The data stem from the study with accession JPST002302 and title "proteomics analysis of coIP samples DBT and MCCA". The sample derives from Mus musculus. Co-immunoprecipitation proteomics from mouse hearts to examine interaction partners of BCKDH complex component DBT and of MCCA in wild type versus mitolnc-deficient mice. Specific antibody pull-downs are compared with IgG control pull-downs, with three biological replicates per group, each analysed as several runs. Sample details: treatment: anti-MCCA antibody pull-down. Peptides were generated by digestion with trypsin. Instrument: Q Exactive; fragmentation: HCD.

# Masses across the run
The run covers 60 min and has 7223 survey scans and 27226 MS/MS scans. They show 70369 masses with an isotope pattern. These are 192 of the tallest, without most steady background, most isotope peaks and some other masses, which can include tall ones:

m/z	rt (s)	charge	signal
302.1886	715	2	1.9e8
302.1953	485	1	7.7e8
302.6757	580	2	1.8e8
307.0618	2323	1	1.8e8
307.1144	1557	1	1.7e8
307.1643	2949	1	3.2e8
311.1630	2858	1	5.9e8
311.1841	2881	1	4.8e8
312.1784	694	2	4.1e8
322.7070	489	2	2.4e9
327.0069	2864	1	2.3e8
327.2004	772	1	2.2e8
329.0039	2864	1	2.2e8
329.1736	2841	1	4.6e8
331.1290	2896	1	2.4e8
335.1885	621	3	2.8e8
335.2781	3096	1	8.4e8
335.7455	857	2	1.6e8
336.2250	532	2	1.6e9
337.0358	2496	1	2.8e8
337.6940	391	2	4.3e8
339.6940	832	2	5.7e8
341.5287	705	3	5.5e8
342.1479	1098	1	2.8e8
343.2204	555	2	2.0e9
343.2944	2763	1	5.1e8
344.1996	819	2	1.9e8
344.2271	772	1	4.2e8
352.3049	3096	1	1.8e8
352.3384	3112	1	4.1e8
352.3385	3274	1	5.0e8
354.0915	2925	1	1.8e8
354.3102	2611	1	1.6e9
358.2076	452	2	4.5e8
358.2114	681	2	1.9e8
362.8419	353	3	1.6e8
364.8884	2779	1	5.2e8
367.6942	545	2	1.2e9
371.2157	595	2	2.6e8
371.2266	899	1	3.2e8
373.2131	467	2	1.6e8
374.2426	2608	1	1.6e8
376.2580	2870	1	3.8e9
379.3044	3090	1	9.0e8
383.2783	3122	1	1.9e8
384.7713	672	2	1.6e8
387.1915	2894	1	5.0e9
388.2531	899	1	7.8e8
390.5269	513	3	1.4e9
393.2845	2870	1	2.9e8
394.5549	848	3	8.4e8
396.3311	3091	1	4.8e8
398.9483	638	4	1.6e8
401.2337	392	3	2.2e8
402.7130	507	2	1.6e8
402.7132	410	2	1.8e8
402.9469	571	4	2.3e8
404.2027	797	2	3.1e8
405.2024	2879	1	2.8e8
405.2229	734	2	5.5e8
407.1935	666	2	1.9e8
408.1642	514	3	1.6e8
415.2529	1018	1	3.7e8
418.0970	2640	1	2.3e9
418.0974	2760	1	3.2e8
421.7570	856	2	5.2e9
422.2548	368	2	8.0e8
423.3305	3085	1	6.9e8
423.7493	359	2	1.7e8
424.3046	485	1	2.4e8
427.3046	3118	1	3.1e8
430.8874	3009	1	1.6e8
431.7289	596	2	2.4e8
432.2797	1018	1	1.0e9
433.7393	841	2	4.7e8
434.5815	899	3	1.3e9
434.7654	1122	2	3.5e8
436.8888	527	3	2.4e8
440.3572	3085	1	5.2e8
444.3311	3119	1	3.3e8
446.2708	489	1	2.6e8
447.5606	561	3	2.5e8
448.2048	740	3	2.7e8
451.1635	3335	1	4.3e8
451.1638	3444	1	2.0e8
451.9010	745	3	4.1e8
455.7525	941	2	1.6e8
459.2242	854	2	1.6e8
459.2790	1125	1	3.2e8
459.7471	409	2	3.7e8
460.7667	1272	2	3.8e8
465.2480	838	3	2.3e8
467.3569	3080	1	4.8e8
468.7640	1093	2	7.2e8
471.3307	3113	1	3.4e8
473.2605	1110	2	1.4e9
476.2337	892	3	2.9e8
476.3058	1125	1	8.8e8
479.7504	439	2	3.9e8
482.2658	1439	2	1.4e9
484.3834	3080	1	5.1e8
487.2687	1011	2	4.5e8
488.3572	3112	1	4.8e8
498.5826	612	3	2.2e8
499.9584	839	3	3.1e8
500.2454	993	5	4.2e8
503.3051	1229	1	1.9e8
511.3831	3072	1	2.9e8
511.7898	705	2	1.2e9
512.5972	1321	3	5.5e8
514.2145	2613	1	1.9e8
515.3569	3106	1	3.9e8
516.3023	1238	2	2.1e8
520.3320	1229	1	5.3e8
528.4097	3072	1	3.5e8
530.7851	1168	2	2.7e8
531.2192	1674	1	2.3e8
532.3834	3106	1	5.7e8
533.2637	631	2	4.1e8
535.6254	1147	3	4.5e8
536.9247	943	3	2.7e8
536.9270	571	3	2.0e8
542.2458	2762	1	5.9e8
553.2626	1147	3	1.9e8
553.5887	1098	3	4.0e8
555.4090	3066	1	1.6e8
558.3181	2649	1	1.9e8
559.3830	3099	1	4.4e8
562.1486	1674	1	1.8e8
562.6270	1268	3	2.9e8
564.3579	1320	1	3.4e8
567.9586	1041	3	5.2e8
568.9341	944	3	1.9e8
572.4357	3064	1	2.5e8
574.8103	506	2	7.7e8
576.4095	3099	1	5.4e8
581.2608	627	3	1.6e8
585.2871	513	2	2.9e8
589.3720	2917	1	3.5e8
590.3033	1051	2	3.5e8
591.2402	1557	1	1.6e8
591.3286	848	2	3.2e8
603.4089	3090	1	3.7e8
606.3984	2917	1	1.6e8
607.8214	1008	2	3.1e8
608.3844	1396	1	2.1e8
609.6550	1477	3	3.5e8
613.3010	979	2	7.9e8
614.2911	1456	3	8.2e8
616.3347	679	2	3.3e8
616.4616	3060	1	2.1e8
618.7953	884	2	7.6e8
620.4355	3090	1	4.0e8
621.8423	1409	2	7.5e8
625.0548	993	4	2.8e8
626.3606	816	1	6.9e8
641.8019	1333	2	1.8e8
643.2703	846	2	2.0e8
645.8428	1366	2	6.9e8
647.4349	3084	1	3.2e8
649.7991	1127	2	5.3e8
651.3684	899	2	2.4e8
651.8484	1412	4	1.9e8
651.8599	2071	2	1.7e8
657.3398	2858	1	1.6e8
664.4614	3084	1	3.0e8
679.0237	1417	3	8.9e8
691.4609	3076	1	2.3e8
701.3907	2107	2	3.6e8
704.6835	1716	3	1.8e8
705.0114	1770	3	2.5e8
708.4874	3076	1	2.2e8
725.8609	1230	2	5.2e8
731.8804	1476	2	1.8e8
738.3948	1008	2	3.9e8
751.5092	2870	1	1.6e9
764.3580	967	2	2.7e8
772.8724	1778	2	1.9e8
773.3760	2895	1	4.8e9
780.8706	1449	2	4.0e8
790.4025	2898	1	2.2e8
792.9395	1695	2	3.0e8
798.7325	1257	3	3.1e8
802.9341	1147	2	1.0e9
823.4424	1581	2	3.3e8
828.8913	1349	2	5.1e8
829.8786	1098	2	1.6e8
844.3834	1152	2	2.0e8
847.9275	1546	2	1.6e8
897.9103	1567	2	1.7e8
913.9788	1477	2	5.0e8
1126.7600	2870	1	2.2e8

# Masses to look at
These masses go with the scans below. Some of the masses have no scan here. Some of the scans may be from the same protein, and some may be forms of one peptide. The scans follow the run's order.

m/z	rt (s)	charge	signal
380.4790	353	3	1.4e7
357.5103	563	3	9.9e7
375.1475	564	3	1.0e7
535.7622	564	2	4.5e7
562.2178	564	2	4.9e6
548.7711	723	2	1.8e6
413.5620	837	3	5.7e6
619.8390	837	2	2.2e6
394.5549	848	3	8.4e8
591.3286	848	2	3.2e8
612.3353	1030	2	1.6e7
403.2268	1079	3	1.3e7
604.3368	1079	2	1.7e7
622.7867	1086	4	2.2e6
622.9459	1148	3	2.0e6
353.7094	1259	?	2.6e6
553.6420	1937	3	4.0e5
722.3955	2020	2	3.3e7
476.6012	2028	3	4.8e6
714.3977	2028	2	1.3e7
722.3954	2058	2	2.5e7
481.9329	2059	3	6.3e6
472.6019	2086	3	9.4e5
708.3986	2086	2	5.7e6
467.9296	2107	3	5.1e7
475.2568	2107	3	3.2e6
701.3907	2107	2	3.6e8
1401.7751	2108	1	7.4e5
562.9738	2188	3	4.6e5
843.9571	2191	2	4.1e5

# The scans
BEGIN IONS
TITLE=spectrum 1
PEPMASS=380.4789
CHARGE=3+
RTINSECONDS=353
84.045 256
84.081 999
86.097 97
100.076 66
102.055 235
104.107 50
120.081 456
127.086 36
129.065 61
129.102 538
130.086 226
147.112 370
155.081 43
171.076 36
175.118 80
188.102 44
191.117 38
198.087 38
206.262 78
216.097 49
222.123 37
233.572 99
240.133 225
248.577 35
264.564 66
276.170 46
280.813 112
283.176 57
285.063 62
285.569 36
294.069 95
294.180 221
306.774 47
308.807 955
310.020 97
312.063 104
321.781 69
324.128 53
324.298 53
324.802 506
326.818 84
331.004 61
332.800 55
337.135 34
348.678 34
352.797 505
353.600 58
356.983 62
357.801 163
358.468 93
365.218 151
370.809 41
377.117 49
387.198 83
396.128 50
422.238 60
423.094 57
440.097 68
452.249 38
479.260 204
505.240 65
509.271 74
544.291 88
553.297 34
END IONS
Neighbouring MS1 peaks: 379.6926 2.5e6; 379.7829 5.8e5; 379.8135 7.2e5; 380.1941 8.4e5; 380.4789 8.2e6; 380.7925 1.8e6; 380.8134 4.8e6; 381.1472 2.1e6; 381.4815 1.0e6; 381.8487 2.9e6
Matches:
#1 EKEM[+15.9949]TSAFK, carrying an iron(III) ion in place of three protons (+52.911 Da) at an undetermined site (confidence 0.90)
Protein: Methylcrotonoyl-CoA carboxylase subunit alpha, mitochondrial (Mccc1, Q99MR8)
Assignments: y1 = 147.112, y2 = 294.180, y3 = 365.218, y4 = 452.249, y5 = 553.297, b3 = 440.097, b4++ = 294.069, y1-H2O = 129.102, y1-NH3 = 130.086, y2-H2O = 276.170, b4-H2O++ = 285.063, Imm-E-H2O = 84.045, Imm-K-NH3 = 84.081, Imm-E = 102.055, Imm-F = 120.081

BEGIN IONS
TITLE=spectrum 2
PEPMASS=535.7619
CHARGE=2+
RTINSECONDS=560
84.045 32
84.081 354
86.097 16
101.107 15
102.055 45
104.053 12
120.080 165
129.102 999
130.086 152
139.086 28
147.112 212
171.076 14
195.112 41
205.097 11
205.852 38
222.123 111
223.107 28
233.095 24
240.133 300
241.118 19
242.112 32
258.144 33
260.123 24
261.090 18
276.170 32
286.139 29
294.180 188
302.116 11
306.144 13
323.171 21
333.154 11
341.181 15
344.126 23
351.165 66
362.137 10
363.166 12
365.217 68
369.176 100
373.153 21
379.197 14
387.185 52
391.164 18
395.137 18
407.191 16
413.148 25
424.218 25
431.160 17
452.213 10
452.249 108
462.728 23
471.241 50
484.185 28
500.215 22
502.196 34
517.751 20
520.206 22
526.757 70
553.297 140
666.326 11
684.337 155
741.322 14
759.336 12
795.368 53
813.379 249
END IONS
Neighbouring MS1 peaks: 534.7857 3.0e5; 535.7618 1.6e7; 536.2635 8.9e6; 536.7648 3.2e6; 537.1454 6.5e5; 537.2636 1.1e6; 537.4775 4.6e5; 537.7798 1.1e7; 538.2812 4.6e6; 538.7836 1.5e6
Compared with scan 1, this peptide measures about 68.91 Da lighter. Shared peaks include scan 1's y1, y2, y3, y4 and y5.
Matches:
#1 EKEMTSAFK (confidence 0.99)
Protein: Methylcrotonoyl-CoA carboxylase subunit alpha, mitochondrial (Mccc1, Q99MR8)
Assignments: y1 = 147.112, y2 = 294.180, y3 = 365.217, y4 = 452.249, y5 = 553.297, y6 = 684.337, y7 = 813.379, y7++ = 407.191, y8++ = 471.241, b2 = 258.144, b3 = 387.185, y1-H2O = 129.102, y1-NH3 = 130.086, y2-H2O = 276.170, y6-H2O = 666.326, y7-H2O = 795.368, y8-NH3++ = 462.728, b2-H2O = 240.133, b2-NH3 = 241.118, b3-H2O = 369.176, b4-H2O = 500.215, b7-H2O = 759.336, a1 = 102.055, parent-H2O++ = 526.757, int(MT) = 233.095, int(TSA-H2O) = 242.112, int(TSA) = 260.123, int(EM) = 261.090, int(SAF) = 306.144, int(EMT-H2O) = 344.126, int(EMT) = 362.137, int(MTSA) = 391.164, Imm-E-H2O = 84.045, Imm-K-NH3 = 84.081, Imm-K = 101.107, Imm-M = 104.053, Imm-F = 120.080

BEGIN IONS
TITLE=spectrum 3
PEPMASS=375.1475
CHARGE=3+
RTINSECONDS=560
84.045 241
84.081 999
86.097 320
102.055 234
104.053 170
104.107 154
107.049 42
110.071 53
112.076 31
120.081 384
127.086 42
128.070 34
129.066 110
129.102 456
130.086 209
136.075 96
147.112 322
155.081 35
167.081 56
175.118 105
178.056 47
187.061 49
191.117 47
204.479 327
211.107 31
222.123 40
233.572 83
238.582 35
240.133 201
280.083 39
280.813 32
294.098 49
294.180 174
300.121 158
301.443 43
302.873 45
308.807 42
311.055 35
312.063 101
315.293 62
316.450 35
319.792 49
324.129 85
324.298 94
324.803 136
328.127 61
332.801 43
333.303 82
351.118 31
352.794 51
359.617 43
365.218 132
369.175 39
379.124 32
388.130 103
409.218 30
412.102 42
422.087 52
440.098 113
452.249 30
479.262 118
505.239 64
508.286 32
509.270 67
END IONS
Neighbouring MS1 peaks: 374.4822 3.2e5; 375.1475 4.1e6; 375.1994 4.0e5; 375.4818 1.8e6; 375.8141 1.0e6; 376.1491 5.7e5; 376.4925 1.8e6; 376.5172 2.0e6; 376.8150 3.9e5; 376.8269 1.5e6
Compared with scan 1, this peptide measures about 15.99 Da lighter. Shared peaks include that scan's b3, y1, y2, y3 and y4.
Matches:
#1 EKEMTSAFK + an iron(III) ion in place of three protons (+52.911 Da) (site open) (confidence 0.90)
Protein: Methylcrotonoyl-CoA carboxylase subunit alpha, mitochondrial (Mccc1, Q99MR8)
Assignments: y1 = 147.112, y2 = 294.180, y3 = 365.218, y4 = 452.249, b2 = 311.055, b3 = 440.098, y1-H2O = 129.102, y1-NH3 = 130.086, b3-H2O = 422.087, a3 = 412.102, Imm-E-H2O = 84.045, Imm-K-NH3 = 84.081, Imm-E = 102.055, Imm-M = 104.053, Imm-F = 120.081

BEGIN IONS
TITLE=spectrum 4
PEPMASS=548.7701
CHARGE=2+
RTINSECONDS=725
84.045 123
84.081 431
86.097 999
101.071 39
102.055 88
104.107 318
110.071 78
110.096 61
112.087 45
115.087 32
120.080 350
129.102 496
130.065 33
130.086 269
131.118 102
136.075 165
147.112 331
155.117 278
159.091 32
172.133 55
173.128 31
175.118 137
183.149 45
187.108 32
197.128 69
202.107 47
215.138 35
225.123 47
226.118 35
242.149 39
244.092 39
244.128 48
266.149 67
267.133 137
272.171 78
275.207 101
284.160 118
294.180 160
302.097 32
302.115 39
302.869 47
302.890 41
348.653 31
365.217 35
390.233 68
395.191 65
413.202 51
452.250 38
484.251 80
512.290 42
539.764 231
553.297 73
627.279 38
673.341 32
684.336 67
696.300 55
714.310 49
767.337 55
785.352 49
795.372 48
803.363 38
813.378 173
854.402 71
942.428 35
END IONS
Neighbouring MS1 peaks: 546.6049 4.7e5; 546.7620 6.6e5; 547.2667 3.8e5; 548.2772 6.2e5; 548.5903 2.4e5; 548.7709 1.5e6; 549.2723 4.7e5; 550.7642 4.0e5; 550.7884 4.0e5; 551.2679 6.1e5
Against scan 2, the neutral mass is about 26.02 Da heavier. Recurring here: that scan's y1, y2, y3, y4, y5, y6 and y7. Shifted by that mass: scan 2's b2 to 284.160, b3 to 413.202.
Matches:
#1 [+26.0157]-EKEMTSAFK (confidence 0.85)
Protein: Methylcrotonoyl-CoA carboxylase subunit alpha, mitochondrial (Mccc1, Q99MR8)
Assignments: y1 = 147.112, y2 = 294.180, y3 = 365.217, y4 = 452.250, y5 = 553.297, y6 = 684.336, y7 = 813.378, b2 = 284.160, b3 = 413.202, b7 = 803.363, y1-H2O = 129.102, y1-NH3 = 130.086, y7-H2O = 795.372, b2-H2O = 266.149, b2-NH3 = 267.133, b3-H2O = 395.191, b5-H2O = 627.279, b6-H2O = 714.310, b7-H2O = 785.352, parent-H2O++ = 539.764, Imm-E-H2O = 84.045, Imm-K-NH3 = 84.081, Imm-E = 102.055, Imm-F = 120.080

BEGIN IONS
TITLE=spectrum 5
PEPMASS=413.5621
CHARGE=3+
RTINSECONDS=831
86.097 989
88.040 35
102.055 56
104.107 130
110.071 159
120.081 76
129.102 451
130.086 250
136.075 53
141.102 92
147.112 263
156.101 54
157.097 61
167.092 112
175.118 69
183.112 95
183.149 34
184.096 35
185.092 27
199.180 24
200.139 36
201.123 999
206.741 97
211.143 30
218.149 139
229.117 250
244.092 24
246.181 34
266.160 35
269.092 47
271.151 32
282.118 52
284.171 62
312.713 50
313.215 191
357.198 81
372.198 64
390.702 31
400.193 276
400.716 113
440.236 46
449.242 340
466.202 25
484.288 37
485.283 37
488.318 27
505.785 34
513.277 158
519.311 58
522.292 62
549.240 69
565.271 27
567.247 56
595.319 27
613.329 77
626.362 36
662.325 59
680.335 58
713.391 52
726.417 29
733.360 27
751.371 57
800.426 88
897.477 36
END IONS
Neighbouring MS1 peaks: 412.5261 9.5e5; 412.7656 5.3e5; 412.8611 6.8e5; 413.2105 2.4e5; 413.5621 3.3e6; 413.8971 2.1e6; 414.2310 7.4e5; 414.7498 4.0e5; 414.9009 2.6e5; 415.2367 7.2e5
Matches:
#1 DLLPSH[+57.0215]STIAK (confidence 0.90)
Protein: Methylcrotonoyl-CoA carboxylase subunit alpha, mitochondrial (Mccc1, Q99MR8)
Assignments: y1 = 147.112, y2 = 218.149, y5 = 519.311, y6 = 713.391, y6++ = 357.198, y7 = 800.426, y7++ = 400.716, y8 = 897.477, y8++ = 449.242, y9++ = 505.785, b2 = 229.117, y1-H2O = 129.102, y1-NH3 = 130.086, y2-H2O = 200.139, y8-H2O++ = 440.236, a1 = 88.040, a2 = 201.123, int(PS-CO) = 157.097, int(LP-CO) = 183.149, int(PS) = 185.092, int(LP) = 211.143, int(SH[+57.0215]) = 282.118, int(PSH[+57.0215]S) = 466.202, int(PSH[+57.0215]ST) = 567.247, int(PSH[+57.0215]STI) = 680.335, Imm-L/I = 86.097, Imm-H = 110.071

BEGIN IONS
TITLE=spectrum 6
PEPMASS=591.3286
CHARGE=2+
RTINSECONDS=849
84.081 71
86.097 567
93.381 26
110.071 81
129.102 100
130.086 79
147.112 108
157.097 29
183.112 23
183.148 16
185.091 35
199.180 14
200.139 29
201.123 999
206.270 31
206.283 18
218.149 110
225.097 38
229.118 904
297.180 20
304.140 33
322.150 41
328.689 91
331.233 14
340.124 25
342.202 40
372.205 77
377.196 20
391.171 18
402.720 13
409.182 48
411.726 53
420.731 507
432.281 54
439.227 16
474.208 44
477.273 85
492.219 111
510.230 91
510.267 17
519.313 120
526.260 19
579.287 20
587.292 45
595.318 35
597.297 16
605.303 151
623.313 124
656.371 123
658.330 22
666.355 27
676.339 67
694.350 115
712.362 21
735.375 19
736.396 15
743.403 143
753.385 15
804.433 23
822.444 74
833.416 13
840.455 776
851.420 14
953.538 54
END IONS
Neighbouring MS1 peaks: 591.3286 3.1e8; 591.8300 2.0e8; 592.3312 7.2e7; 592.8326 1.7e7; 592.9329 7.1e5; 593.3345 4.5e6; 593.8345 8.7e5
Compared with scan 5, the neutral mass is about 57.02 Da lighter. The peaks in common include that scan's b2, y1, y2 and y5. Moved by the same mass, divided by the ion's charge: that scan's y6 to 656.371, y6++ to 328.689, y7 to 743.403, y7++ to 372.205, y8 to 840.455.
Matches:
#1 DLLPSHSTIAK (confidence 0.99)
Protein: Methylcrotonoyl-CoA carboxylase subunit alpha, mitochondrial (Mccc1, Q99MR8)
Assignments: y1 = 147.112, y2 = 218.149, y3 = 331.233, y4 = 432.281, y5 = 519.313, y6 = 656.371, y6++ = 328.689, y7 = 743.403, y7++ = 372.205, y8 = 840.455, y8++ = 420.731, y9 = 953.538, y9++ = 477.273, b2 = 229.118, b3 = 342.202, b8 = 851.420, y1-H2O = 129.102, y1-NH3 = 130.086, y2-H2O = 200.139, y8-H2O = 822.444, y8-H2O++ = 411.726, b8-H2O = 833.416, a2 = 201.123, int(PS-CO) = 157.097, int(PS) = 185.091, int(SH) = 225.097, int(PSH-H2O) = 304.140, int(PSH) = 322.150, int(PSHS) = 409.182, int(HSTI) = 439.227, int(PSHST) = 510.230, int(PSHSTI) = 623.313, Imm-K-NH3 = 84.081, Imm-L/I = 86.097, Imm-H = 110.071

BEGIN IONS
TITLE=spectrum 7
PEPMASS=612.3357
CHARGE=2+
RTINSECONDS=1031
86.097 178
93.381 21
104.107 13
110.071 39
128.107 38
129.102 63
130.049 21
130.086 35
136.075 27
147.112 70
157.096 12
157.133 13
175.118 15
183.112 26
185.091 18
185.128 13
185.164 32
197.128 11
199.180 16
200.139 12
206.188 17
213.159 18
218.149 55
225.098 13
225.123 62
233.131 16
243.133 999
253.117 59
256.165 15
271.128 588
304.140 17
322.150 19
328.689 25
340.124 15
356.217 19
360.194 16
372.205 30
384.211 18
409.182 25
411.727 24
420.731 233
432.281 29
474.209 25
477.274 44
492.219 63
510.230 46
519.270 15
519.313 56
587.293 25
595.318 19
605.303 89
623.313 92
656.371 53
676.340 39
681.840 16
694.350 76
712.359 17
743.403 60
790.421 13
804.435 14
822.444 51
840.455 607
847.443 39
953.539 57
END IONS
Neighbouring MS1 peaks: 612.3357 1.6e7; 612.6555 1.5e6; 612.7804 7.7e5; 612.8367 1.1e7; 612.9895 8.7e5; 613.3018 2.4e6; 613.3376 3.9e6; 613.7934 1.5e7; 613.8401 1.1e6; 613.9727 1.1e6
Relative to scan 5, the neutral mass is about 15.01 Da lighter. Shared peaks include that scan's y1, y2 and y5.
Matches:
#1 [+42.0106]-DLLPSHSTIAK (confidence 0.75)
Protein: Methylcrotonoyl-CoA carboxylase subunit alpha, mitochondrial (Mccc1, Q99MR8), if the peptide is right
Assignments: y1 = 147.112, y2 = 218.149, y4 = 432.281, y5 = 519.313, y6 = 656.371, y6++ = 328.689, y7 = 743.403, y7++ = 372.205, y8 = 840.455, y8++ = 420.731, y9 = 953.539, y9++ = 477.274, b2 = 271.128, b3 = 384.211, y1-H2O = 129.102, y1-NH3 = 130.086, y2-H2O = 200.139, y8-H2O = 822.444, y8-H2O++ = 411.727, b2-H2O = 253.117, a1 = 130.049, a2 = 243.133, a3 = 356.217, int(PS-CO) = 157.096, int(IA-CO) = 157.133, int(PS) = 185.091, int(IA) = 185.128, int(SH) = 225.098, int(PSH-H2O) = 304.140, int(PSH) = 322.150, int(PSHS) = 409.182, int(PSHST) = 510.230, int(PSHSTI) = 623.313, Imm-L/I = 86.097, Imm-H = 110.071

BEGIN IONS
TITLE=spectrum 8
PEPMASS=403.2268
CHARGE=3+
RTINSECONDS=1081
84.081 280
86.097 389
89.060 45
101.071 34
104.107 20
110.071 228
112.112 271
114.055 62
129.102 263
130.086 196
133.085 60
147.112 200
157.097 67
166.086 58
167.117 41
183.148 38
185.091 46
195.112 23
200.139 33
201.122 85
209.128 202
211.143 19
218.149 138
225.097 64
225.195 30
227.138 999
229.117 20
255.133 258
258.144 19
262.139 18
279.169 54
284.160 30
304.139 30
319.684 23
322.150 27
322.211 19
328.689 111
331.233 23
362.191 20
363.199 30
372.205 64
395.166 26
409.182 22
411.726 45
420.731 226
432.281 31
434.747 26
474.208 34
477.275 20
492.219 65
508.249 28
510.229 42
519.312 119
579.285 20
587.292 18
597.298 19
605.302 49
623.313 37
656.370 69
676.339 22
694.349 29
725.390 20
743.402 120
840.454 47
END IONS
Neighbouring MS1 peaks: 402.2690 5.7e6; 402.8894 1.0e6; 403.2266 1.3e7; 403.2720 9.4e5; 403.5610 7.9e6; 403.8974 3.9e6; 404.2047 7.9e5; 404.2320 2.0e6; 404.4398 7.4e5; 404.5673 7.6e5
Compared with scan 6, this peptide measures about 26.02 Da heavier. Shared peaks include scan 6's y5, y6, y6++, y7, y7++, y8, y8++ and y9++. Moved by the same mass: that scan's b2 to 255.133.
Matches:
#1 [+26.0157]-DLLPSHSTIAK (confidence 0.85)
Protein: Methylcrotonoyl-CoA carboxylase subunit alpha, mitochondrial (Mccc1, Q99MR8)
Assignments: y1 = 147.112, y2 = 218.149, y3 = 331.233, y4 = 432.281, y5 = 519.312, y6 = 656.370, y6++ = 328.689, y7 = 743.402, y7++ = 372.205, y8 = 840.454, y8++ = 420.731, y9++ = 477.275, b2 = 255.133, y1-H2O = 129.102, y1-NH3 = 130.086, y2-H2O = 200.139, y2-NH3 = 201.122, y6-H2O++ = 319.684, y7-H2O = 725.390, y7-H2O++ = 363.199, y8-H2O++ = 411.726, a1 = 114.055, a2 = 227.138, int(PS-CO) = 157.097, int(LP-CO) = 183.148, int(PS) = 185.091, int(LP) = 211.143, int(SH) = 225.097, int(PSH-H2O) = 304.139, int(PSH) = 322.150, int(PSHS) = 409.182, int(PSHST) = 510.229, int(PSHSTI) = 623.313, Imm-K-NH3 = 84.081, Imm-L/I = 86.097, Imm-H = 110.071

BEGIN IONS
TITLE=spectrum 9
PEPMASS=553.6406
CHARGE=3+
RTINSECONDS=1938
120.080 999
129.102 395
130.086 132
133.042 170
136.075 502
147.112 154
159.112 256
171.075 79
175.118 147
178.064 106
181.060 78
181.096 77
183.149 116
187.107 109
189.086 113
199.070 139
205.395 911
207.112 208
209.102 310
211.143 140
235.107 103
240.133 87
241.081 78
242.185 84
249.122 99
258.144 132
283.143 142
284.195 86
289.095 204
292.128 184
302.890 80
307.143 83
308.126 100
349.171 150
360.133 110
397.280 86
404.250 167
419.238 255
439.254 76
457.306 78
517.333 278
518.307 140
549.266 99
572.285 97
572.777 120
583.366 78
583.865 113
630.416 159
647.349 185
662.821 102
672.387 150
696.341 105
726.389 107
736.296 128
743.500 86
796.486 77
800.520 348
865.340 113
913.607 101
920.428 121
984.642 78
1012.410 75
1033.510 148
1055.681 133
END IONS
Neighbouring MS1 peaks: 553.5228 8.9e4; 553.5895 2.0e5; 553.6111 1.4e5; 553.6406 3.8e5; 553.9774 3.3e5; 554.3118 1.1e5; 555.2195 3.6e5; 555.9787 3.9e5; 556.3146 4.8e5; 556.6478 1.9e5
Matches:
#1 ESVC[+57.0215]QAALGLILKEK (confidence 0.99)
Protein: Methylcrotonoyl-CoA carboxylase subunit alpha, mitochondrial (Mccc1, Q99MR8)
Assignments: y1 = 147.112, y3 = 404.250, y4 = 517.333, y5 = 630.416, y6 = 743.500, y7 = 800.520, y8 = 913.607, y8++ = 457.306, y9 = 984.642, y10 = 1055.681, y12++ = 672.387, y1-H2O = 129.102, y1-NH3 = 130.086, y2-H2O = 258.144, y11-H2O++ = 583.366, b2-H2O = 199.070, a2 = 189.086, int(LGL) = 284.195, int(C[+57.0215]QA) = 360.133, int(LGLI) = 397.280, Imm-C(cam) = 133.042, y11-H2O++ isotope = 583.865

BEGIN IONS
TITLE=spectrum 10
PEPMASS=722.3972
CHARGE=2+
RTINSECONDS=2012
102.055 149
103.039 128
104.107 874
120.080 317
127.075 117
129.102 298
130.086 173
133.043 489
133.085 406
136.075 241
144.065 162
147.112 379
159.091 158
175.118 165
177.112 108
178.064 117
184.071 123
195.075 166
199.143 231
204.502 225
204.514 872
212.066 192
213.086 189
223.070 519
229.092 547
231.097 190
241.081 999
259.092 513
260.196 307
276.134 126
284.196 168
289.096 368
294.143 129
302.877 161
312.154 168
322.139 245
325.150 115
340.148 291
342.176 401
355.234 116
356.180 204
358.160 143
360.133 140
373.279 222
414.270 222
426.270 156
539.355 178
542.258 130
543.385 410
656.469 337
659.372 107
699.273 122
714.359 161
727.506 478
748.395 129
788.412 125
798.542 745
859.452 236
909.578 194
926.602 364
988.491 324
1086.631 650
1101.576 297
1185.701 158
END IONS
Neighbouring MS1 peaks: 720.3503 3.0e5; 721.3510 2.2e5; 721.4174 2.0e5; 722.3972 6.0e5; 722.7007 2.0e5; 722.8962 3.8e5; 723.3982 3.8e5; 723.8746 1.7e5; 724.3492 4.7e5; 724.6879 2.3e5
Matches:
#1 [+42.0106]-ESVC[+57.0215]QAALGLILK (confidence 0.80)
Protein: Methylcrotonoyl-CoA carboxylase subunit alpha, mitochondrial (Mccc1, Q99MR8), if the peptide is right
Assignments: y1 = 147.112, y2 = 260.196, y3 = 373.279, y5 = 543.385, y6 = 656.469, y7 = 727.506, y8 = 798.542, y9 = 926.602, y10 = 1086.631, y11 = 1185.701, b2 = 259.092, b3 = 358.160, y1-H2O = 129.102, y1-NH3 = 130.086, y9-NH3 = 909.578, b2-H2O = 241.081, b3-H2O = 340.148, b6-H2O = 699.273, a1 = 144.065, a2 = 231.097, int(LGL) = 284.196, int(ALGL) = 355.234, int(C[+57.0215]QA) = 360.133, Imm-E = 102.055, Imm-C(cam) = 133.043

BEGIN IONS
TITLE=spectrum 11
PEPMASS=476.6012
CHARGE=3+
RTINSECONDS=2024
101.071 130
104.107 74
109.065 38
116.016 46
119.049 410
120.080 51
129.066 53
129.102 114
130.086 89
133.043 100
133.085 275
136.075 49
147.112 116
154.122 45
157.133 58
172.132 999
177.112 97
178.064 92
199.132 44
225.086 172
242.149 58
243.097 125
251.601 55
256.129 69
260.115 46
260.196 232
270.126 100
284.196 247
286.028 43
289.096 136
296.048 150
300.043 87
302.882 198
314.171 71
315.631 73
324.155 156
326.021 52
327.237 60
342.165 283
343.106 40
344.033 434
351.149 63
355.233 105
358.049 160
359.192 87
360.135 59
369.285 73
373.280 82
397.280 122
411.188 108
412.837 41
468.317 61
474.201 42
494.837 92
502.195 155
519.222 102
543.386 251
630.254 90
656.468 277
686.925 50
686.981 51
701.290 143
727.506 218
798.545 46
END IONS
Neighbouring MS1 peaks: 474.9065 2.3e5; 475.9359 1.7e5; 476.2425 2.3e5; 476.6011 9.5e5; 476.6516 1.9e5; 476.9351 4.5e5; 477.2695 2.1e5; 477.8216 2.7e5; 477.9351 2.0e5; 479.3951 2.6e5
Matches:
#1 [+26.0157]-ESVC[+57.0215]QAALGLILK (confidence 0.90)
Protein: Methylcrotonoyl-CoA carboxylase subunit alpha, mitochondrial (Mccc1, Q99MR8)
Assignments: y1 = 147.112, y2 = 260.196, y3 = 373.280, y5 = 543.386, y6 = 656.468, y7 = 727.506, y8 = 798.545, b2 = 243.097, b3 = 342.165, b4 = 502.195, b5 = 630.254, b6 = 701.290, y1-H2O = 129.102, y1-NH3 = 130.086, b2-H2O = 225.086, b3-H2O = 324.155, a3 = 314.171, a4 = 474.201, int(ALG) = 242.149, int(LGL) = 284.196, int(ALGL) = 355.233, int(C[+57.0215]QA) = 360.135, int(LGLI) = 397.280, Imm-Q = 101.071, Imm-C(cam) = 133.043

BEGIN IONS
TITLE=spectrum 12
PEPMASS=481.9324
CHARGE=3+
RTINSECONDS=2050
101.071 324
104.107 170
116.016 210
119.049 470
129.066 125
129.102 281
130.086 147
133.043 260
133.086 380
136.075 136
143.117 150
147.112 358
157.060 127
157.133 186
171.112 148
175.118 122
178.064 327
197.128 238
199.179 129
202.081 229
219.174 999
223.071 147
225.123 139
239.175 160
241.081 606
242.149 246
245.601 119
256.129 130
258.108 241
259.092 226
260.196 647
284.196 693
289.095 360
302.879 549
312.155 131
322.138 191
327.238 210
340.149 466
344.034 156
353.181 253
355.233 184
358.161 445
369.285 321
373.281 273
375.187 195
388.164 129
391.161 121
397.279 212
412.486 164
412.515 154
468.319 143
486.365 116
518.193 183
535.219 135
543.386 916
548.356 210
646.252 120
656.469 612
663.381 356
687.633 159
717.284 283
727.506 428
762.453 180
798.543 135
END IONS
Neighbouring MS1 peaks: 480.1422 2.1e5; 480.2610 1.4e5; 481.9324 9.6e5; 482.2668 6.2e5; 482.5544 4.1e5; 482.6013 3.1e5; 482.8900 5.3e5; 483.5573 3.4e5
Relative to scan 11, the neutral mass is about 15.99 Da heavier. Shared peaks include scan 11's y1, y2, y3, y5, y6, y7 and y8. Shifted by that mass: that scan's b2 to 259.092, b3 to 358.161, b4 to 518.193, b5 to 646.252, b6 to 717.284.
Matches:
#1 [+42.0106]-ESVC[+57.0215]QAALGLILK (confidence 0.90)
Protein: Methylcrotonoyl-CoA carboxylase subunit alpha, mitochondrial (Mccc1, Q99MR8)
Assignments: y1 = 147.112, y2 = 260.196, y3 = 373.281, y4 = 486.365, y5 = 543.386, y6 = 656.469, y7 = 727.506, y8 = 798.543, b2 = 259.092, b3 = 358.161, b4 = 518.193, b5 = 646.252, b6 = 717.284, y1-H2O = 129.102, y1-NH3 = 130.086, b2-H2O = 241.081, b3-H2O = 340.149, int(ALG) = 242.149, int(LGL) = 284.196, int(ALGL) = 355.233, int(VC[+57.0215]Q) = 388.164, int(LGLI) = 397.279, Imm-Q = 101.071, Imm-C(cam) = 133.043

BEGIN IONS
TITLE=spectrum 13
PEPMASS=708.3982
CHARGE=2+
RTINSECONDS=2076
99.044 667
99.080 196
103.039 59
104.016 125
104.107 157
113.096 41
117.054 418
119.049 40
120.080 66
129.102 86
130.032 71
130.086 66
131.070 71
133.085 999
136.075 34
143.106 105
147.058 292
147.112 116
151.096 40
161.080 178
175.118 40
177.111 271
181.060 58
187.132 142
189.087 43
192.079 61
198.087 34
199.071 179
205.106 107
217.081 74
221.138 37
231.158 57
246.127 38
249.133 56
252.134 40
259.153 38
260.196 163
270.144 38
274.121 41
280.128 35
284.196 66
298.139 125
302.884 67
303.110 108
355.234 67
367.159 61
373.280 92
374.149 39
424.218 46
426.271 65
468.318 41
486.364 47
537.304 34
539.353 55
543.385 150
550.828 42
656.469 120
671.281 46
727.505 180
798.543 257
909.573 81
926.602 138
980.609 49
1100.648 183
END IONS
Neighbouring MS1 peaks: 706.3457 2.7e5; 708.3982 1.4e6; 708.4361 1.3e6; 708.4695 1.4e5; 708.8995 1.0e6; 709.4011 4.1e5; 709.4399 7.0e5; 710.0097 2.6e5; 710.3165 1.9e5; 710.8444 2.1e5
Against scan 11, this peptide measures about 12.00 Da lighter. Recurring here: that scan's y1, y2, y3, y5, y6, y7 and y8.
Matches:
#1 ESVC[+71.0371]QAALGLILK (confidence 0.90)
Protein: Methylcrotonoyl-CoA carboxylase subunit alpha, mitochondrial (Mccc1, Q99MR8)
Assignments: y1 = 147.112, y2 = 260.196, y3 = 373.280, y4 = 486.364, y5 = 543.385, y6 = 656.469, y7 = 727.505, y8 = 798.543, y9 = 926.602, y10 = 1100.648, y10++ = 550.828, b2 = 217.081, y1-H2O = 129.102, y1-NH3 = 130.086, y9-NH3 = 909.573, b2-H2O = 199.071, b3-H2O = 298.139, b6-H2O = 671.281, a2 = 189.087, int(LGL) = 284.196, int(ALGL) = 355.234, int(C[+71.0371]QA) = 374.149

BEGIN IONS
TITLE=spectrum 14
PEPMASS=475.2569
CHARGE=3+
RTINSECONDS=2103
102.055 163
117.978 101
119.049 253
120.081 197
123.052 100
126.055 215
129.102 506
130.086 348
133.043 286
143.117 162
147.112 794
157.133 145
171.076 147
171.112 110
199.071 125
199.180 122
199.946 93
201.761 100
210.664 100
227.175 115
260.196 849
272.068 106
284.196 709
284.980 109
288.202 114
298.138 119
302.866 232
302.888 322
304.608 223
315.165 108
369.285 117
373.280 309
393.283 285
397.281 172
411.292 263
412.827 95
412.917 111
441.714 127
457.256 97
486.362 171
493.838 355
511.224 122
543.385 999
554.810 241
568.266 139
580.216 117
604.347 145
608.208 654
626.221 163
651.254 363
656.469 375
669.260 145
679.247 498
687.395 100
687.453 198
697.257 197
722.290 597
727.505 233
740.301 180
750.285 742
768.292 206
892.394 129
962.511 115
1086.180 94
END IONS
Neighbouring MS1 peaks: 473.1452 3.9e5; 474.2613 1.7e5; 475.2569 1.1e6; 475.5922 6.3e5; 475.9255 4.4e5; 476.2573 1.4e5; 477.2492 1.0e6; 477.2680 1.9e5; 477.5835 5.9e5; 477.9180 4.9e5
Matches: unidentified

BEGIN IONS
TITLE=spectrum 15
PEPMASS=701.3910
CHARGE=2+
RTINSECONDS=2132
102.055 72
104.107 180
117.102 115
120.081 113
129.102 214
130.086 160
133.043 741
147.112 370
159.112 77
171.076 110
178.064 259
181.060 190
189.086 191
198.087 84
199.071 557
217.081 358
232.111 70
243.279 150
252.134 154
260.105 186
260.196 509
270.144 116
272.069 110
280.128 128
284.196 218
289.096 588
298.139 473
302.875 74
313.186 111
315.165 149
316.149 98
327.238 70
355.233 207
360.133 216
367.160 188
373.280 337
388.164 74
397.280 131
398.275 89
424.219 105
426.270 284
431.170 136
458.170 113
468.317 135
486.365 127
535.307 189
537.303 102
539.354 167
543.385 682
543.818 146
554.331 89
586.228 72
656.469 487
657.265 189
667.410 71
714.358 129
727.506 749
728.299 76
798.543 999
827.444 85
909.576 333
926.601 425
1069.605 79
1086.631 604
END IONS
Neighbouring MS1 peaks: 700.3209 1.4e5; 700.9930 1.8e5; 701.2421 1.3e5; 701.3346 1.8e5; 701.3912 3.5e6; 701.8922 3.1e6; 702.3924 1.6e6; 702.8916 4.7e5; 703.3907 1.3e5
Against scan 13, the neutral mass is about 14.01 Da lighter. The peaks in common include that scan's y2, y3, y4, y5, y6, y7, y8 and y9. Shifted by that mass, divided by the ion's charge: scan 13's y10 to 1086.631, y10++ to 543.818.
Matches:
#1 ESVC[+57.0215]QAALGLILK (confidence 0.99)
Protein: Methylcrotonoyl-CoA carboxylase subunit alpha, mitochondrial (Mccc1, Q99MR8)
Assignments: y1 = 147.112, y2 = 260.196, y3 = 373.280, y4 = 486.365, y5 = 543.385, y6 = 656.469, y7 = 727.506, y8 = 798.543, y9 = 926.601, y10 = 1086.631, y10++ = 543.818, b2 = 217.081, b3 = 316.149, y1-H2O = 129.102, y1-NH3 = 130.086, y9-NH3 = 909.576, y10-NH3 = 1069.605, y10-NH3++ = 535.307, b2-H2O = 199.071, b3-H2O = 298.139, b4-H2O = 458.170, b5-H2O = 586.228, b6-H2O = 657.265, b7-H2O = 728.299, a1 = 102.055, a2 = 189.086, int(VC[+57.0215]-CO) = 232.111, int(VC[+57.0215]) = 260.105, int(LGL) = 284.196, int(C[+57.0215]Q) = 289.096, int(AALG) = 313.186, int(ALGL) = 355.233, int(C[+57.0215]QA) = 360.133, int(VC[+57.0215]Q) = 388.164, int(LGLI) = 397.280, int(C[+57.0215]QAA) = 431.170, Imm-C(cam) = 133.043

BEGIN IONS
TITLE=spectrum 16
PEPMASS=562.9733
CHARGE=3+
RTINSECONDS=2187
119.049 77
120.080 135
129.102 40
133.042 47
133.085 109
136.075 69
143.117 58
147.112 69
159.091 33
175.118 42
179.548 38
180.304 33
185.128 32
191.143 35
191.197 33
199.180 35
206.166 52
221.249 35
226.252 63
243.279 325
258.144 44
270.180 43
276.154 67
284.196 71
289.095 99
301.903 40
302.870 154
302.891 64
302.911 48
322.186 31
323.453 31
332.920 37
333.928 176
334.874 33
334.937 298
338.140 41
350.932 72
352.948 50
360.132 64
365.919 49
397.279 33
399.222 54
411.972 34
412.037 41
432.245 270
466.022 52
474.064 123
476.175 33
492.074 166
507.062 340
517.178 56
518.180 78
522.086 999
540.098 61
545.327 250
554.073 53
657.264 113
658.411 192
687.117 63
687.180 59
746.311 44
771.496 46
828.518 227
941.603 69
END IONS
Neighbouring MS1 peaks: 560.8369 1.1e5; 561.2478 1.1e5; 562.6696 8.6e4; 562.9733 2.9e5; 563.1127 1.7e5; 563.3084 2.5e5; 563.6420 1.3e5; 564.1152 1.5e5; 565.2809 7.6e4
Against scan 9, this peptide measures about 28.00 Da heavier. Recurring here: that scan's y1. Moved by the same mass: that scan's y3 to 432.245, y4 to 545.327, y5 to 658.411, y6 to 771.496, y7 to 828.518.
Matches:
#1 ESVC[+57.0215]QAALGLILK[+27.9949]EK (confidence 0.90)
Protein: Methylcrotonoyl-CoA carboxylase subunit alpha, mitochondrial (Mccc1, Q99MR8)
Assignments: y1 = 147.112, y2 = 276.154, y3 = 432.245, y4 = 545.327, y5 = 658.411, y6 = 771.496, y7 = 828.518, y8 = 941.603, b4 = 476.175, b7 = 746.311, y1-H2O = 129.102, y2-H2O = 258.144, b6-H2O = 657.264, int(LGL) = 284.196, int(C[+57.0215]QA) = 360.132, int(LGLI) = 397.279, int(LK[+27.9949]E) = 399.222, Imm-C(cam) = 133.042

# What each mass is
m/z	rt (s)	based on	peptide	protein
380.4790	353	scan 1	EKEM[+15.9949]TSAFK with an iron(III) ion in place of three protons (+52.911 Da); the site is not settled	Mccc1
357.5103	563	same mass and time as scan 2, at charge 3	EKEMTSAFK	Mccc1
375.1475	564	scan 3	EKEMTSAFK plus an iron(III) ion in place of three protons (+52.911 Da), site not determined	Mccc1
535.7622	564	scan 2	EKEMTSAFK	Mccc1
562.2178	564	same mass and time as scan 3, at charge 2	EKEMTSAFK, carrying an iron(III) ion in place of three protons (+52.911 Da) at an undetermined site	Mccc1
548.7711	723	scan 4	[+26.0157]-EKEMTSAFK	Mccc1
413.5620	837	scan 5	DLLPSH[+57.0215]STIAK	Mccc1
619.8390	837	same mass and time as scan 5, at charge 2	DLLPSH[+57.0215]STIAK	Mccc1
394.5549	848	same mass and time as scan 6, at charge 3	DLLPSHSTIAK	Mccc1
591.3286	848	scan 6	DLLPSHSTIAK	Mccc1
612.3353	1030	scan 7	[+42.0106]-DLLPSHSTIAK (uncertain)	Mccc1, if the peptide is right
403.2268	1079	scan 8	[+26.0157]-DLLPSHSTIAK	Mccc1
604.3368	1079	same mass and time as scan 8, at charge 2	[+26.0157]-DLLPSHSTIAK	Mccc1
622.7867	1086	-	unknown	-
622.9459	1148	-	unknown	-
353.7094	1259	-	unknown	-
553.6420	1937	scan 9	ESVC[+57.0215]QAALGLILKEK	Mccc1
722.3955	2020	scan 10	[+42.0106]-ESVC[+57.0215]QAALGLILK (uncertain)	Mccc1, if the peptide is right
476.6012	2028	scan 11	[+26.0157]-ESVC[+57.0215]QAALGLILK	Mccc1
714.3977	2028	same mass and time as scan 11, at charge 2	[+26.0157]-ESVC[+57.0215]QAALGLILK	Mccc1
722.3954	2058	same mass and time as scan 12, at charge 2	[+42.0106]-ESVC[+57.0215]QAALGLILK	Mccc1
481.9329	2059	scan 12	[+42.0106]-ESVC[+57.0215]QAALGLILK	Mccc1
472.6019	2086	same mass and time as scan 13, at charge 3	ESVC[+71.0371]QAALGLILK	Mccc1
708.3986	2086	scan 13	ESVC[+71.0371]QAALGLILK	Mccc1
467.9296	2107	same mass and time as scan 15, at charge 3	ESVC[+57.0215]QAALGLILK	Mccc1
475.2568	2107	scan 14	unknown	-
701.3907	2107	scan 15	ESVC[+57.0215]QAALGLILK	Mccc1
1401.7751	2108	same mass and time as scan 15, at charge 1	ESVC[+57.0215]QAALGLILK	Mccc1
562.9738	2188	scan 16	ESVC[+57.0215]QAALGLILK[+27.9949]EK	Mccc1
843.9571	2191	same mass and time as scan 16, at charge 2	ESVC[+57.0215]QAALGLILK[+27.9949]EK	Mccc1

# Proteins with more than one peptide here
- Scans 1, 2, 3, 4, 5, 6, 8, 9, 11, 12, 13, 15 and 16: 4 peptides of Methylcrotonoyl-CoA carboxylase subunit alpha, mitochondrial (Mccc1, Q99MR8). These scans cover residues 491-523 of its 717 residues. Scans 7 and 10 may belong here too.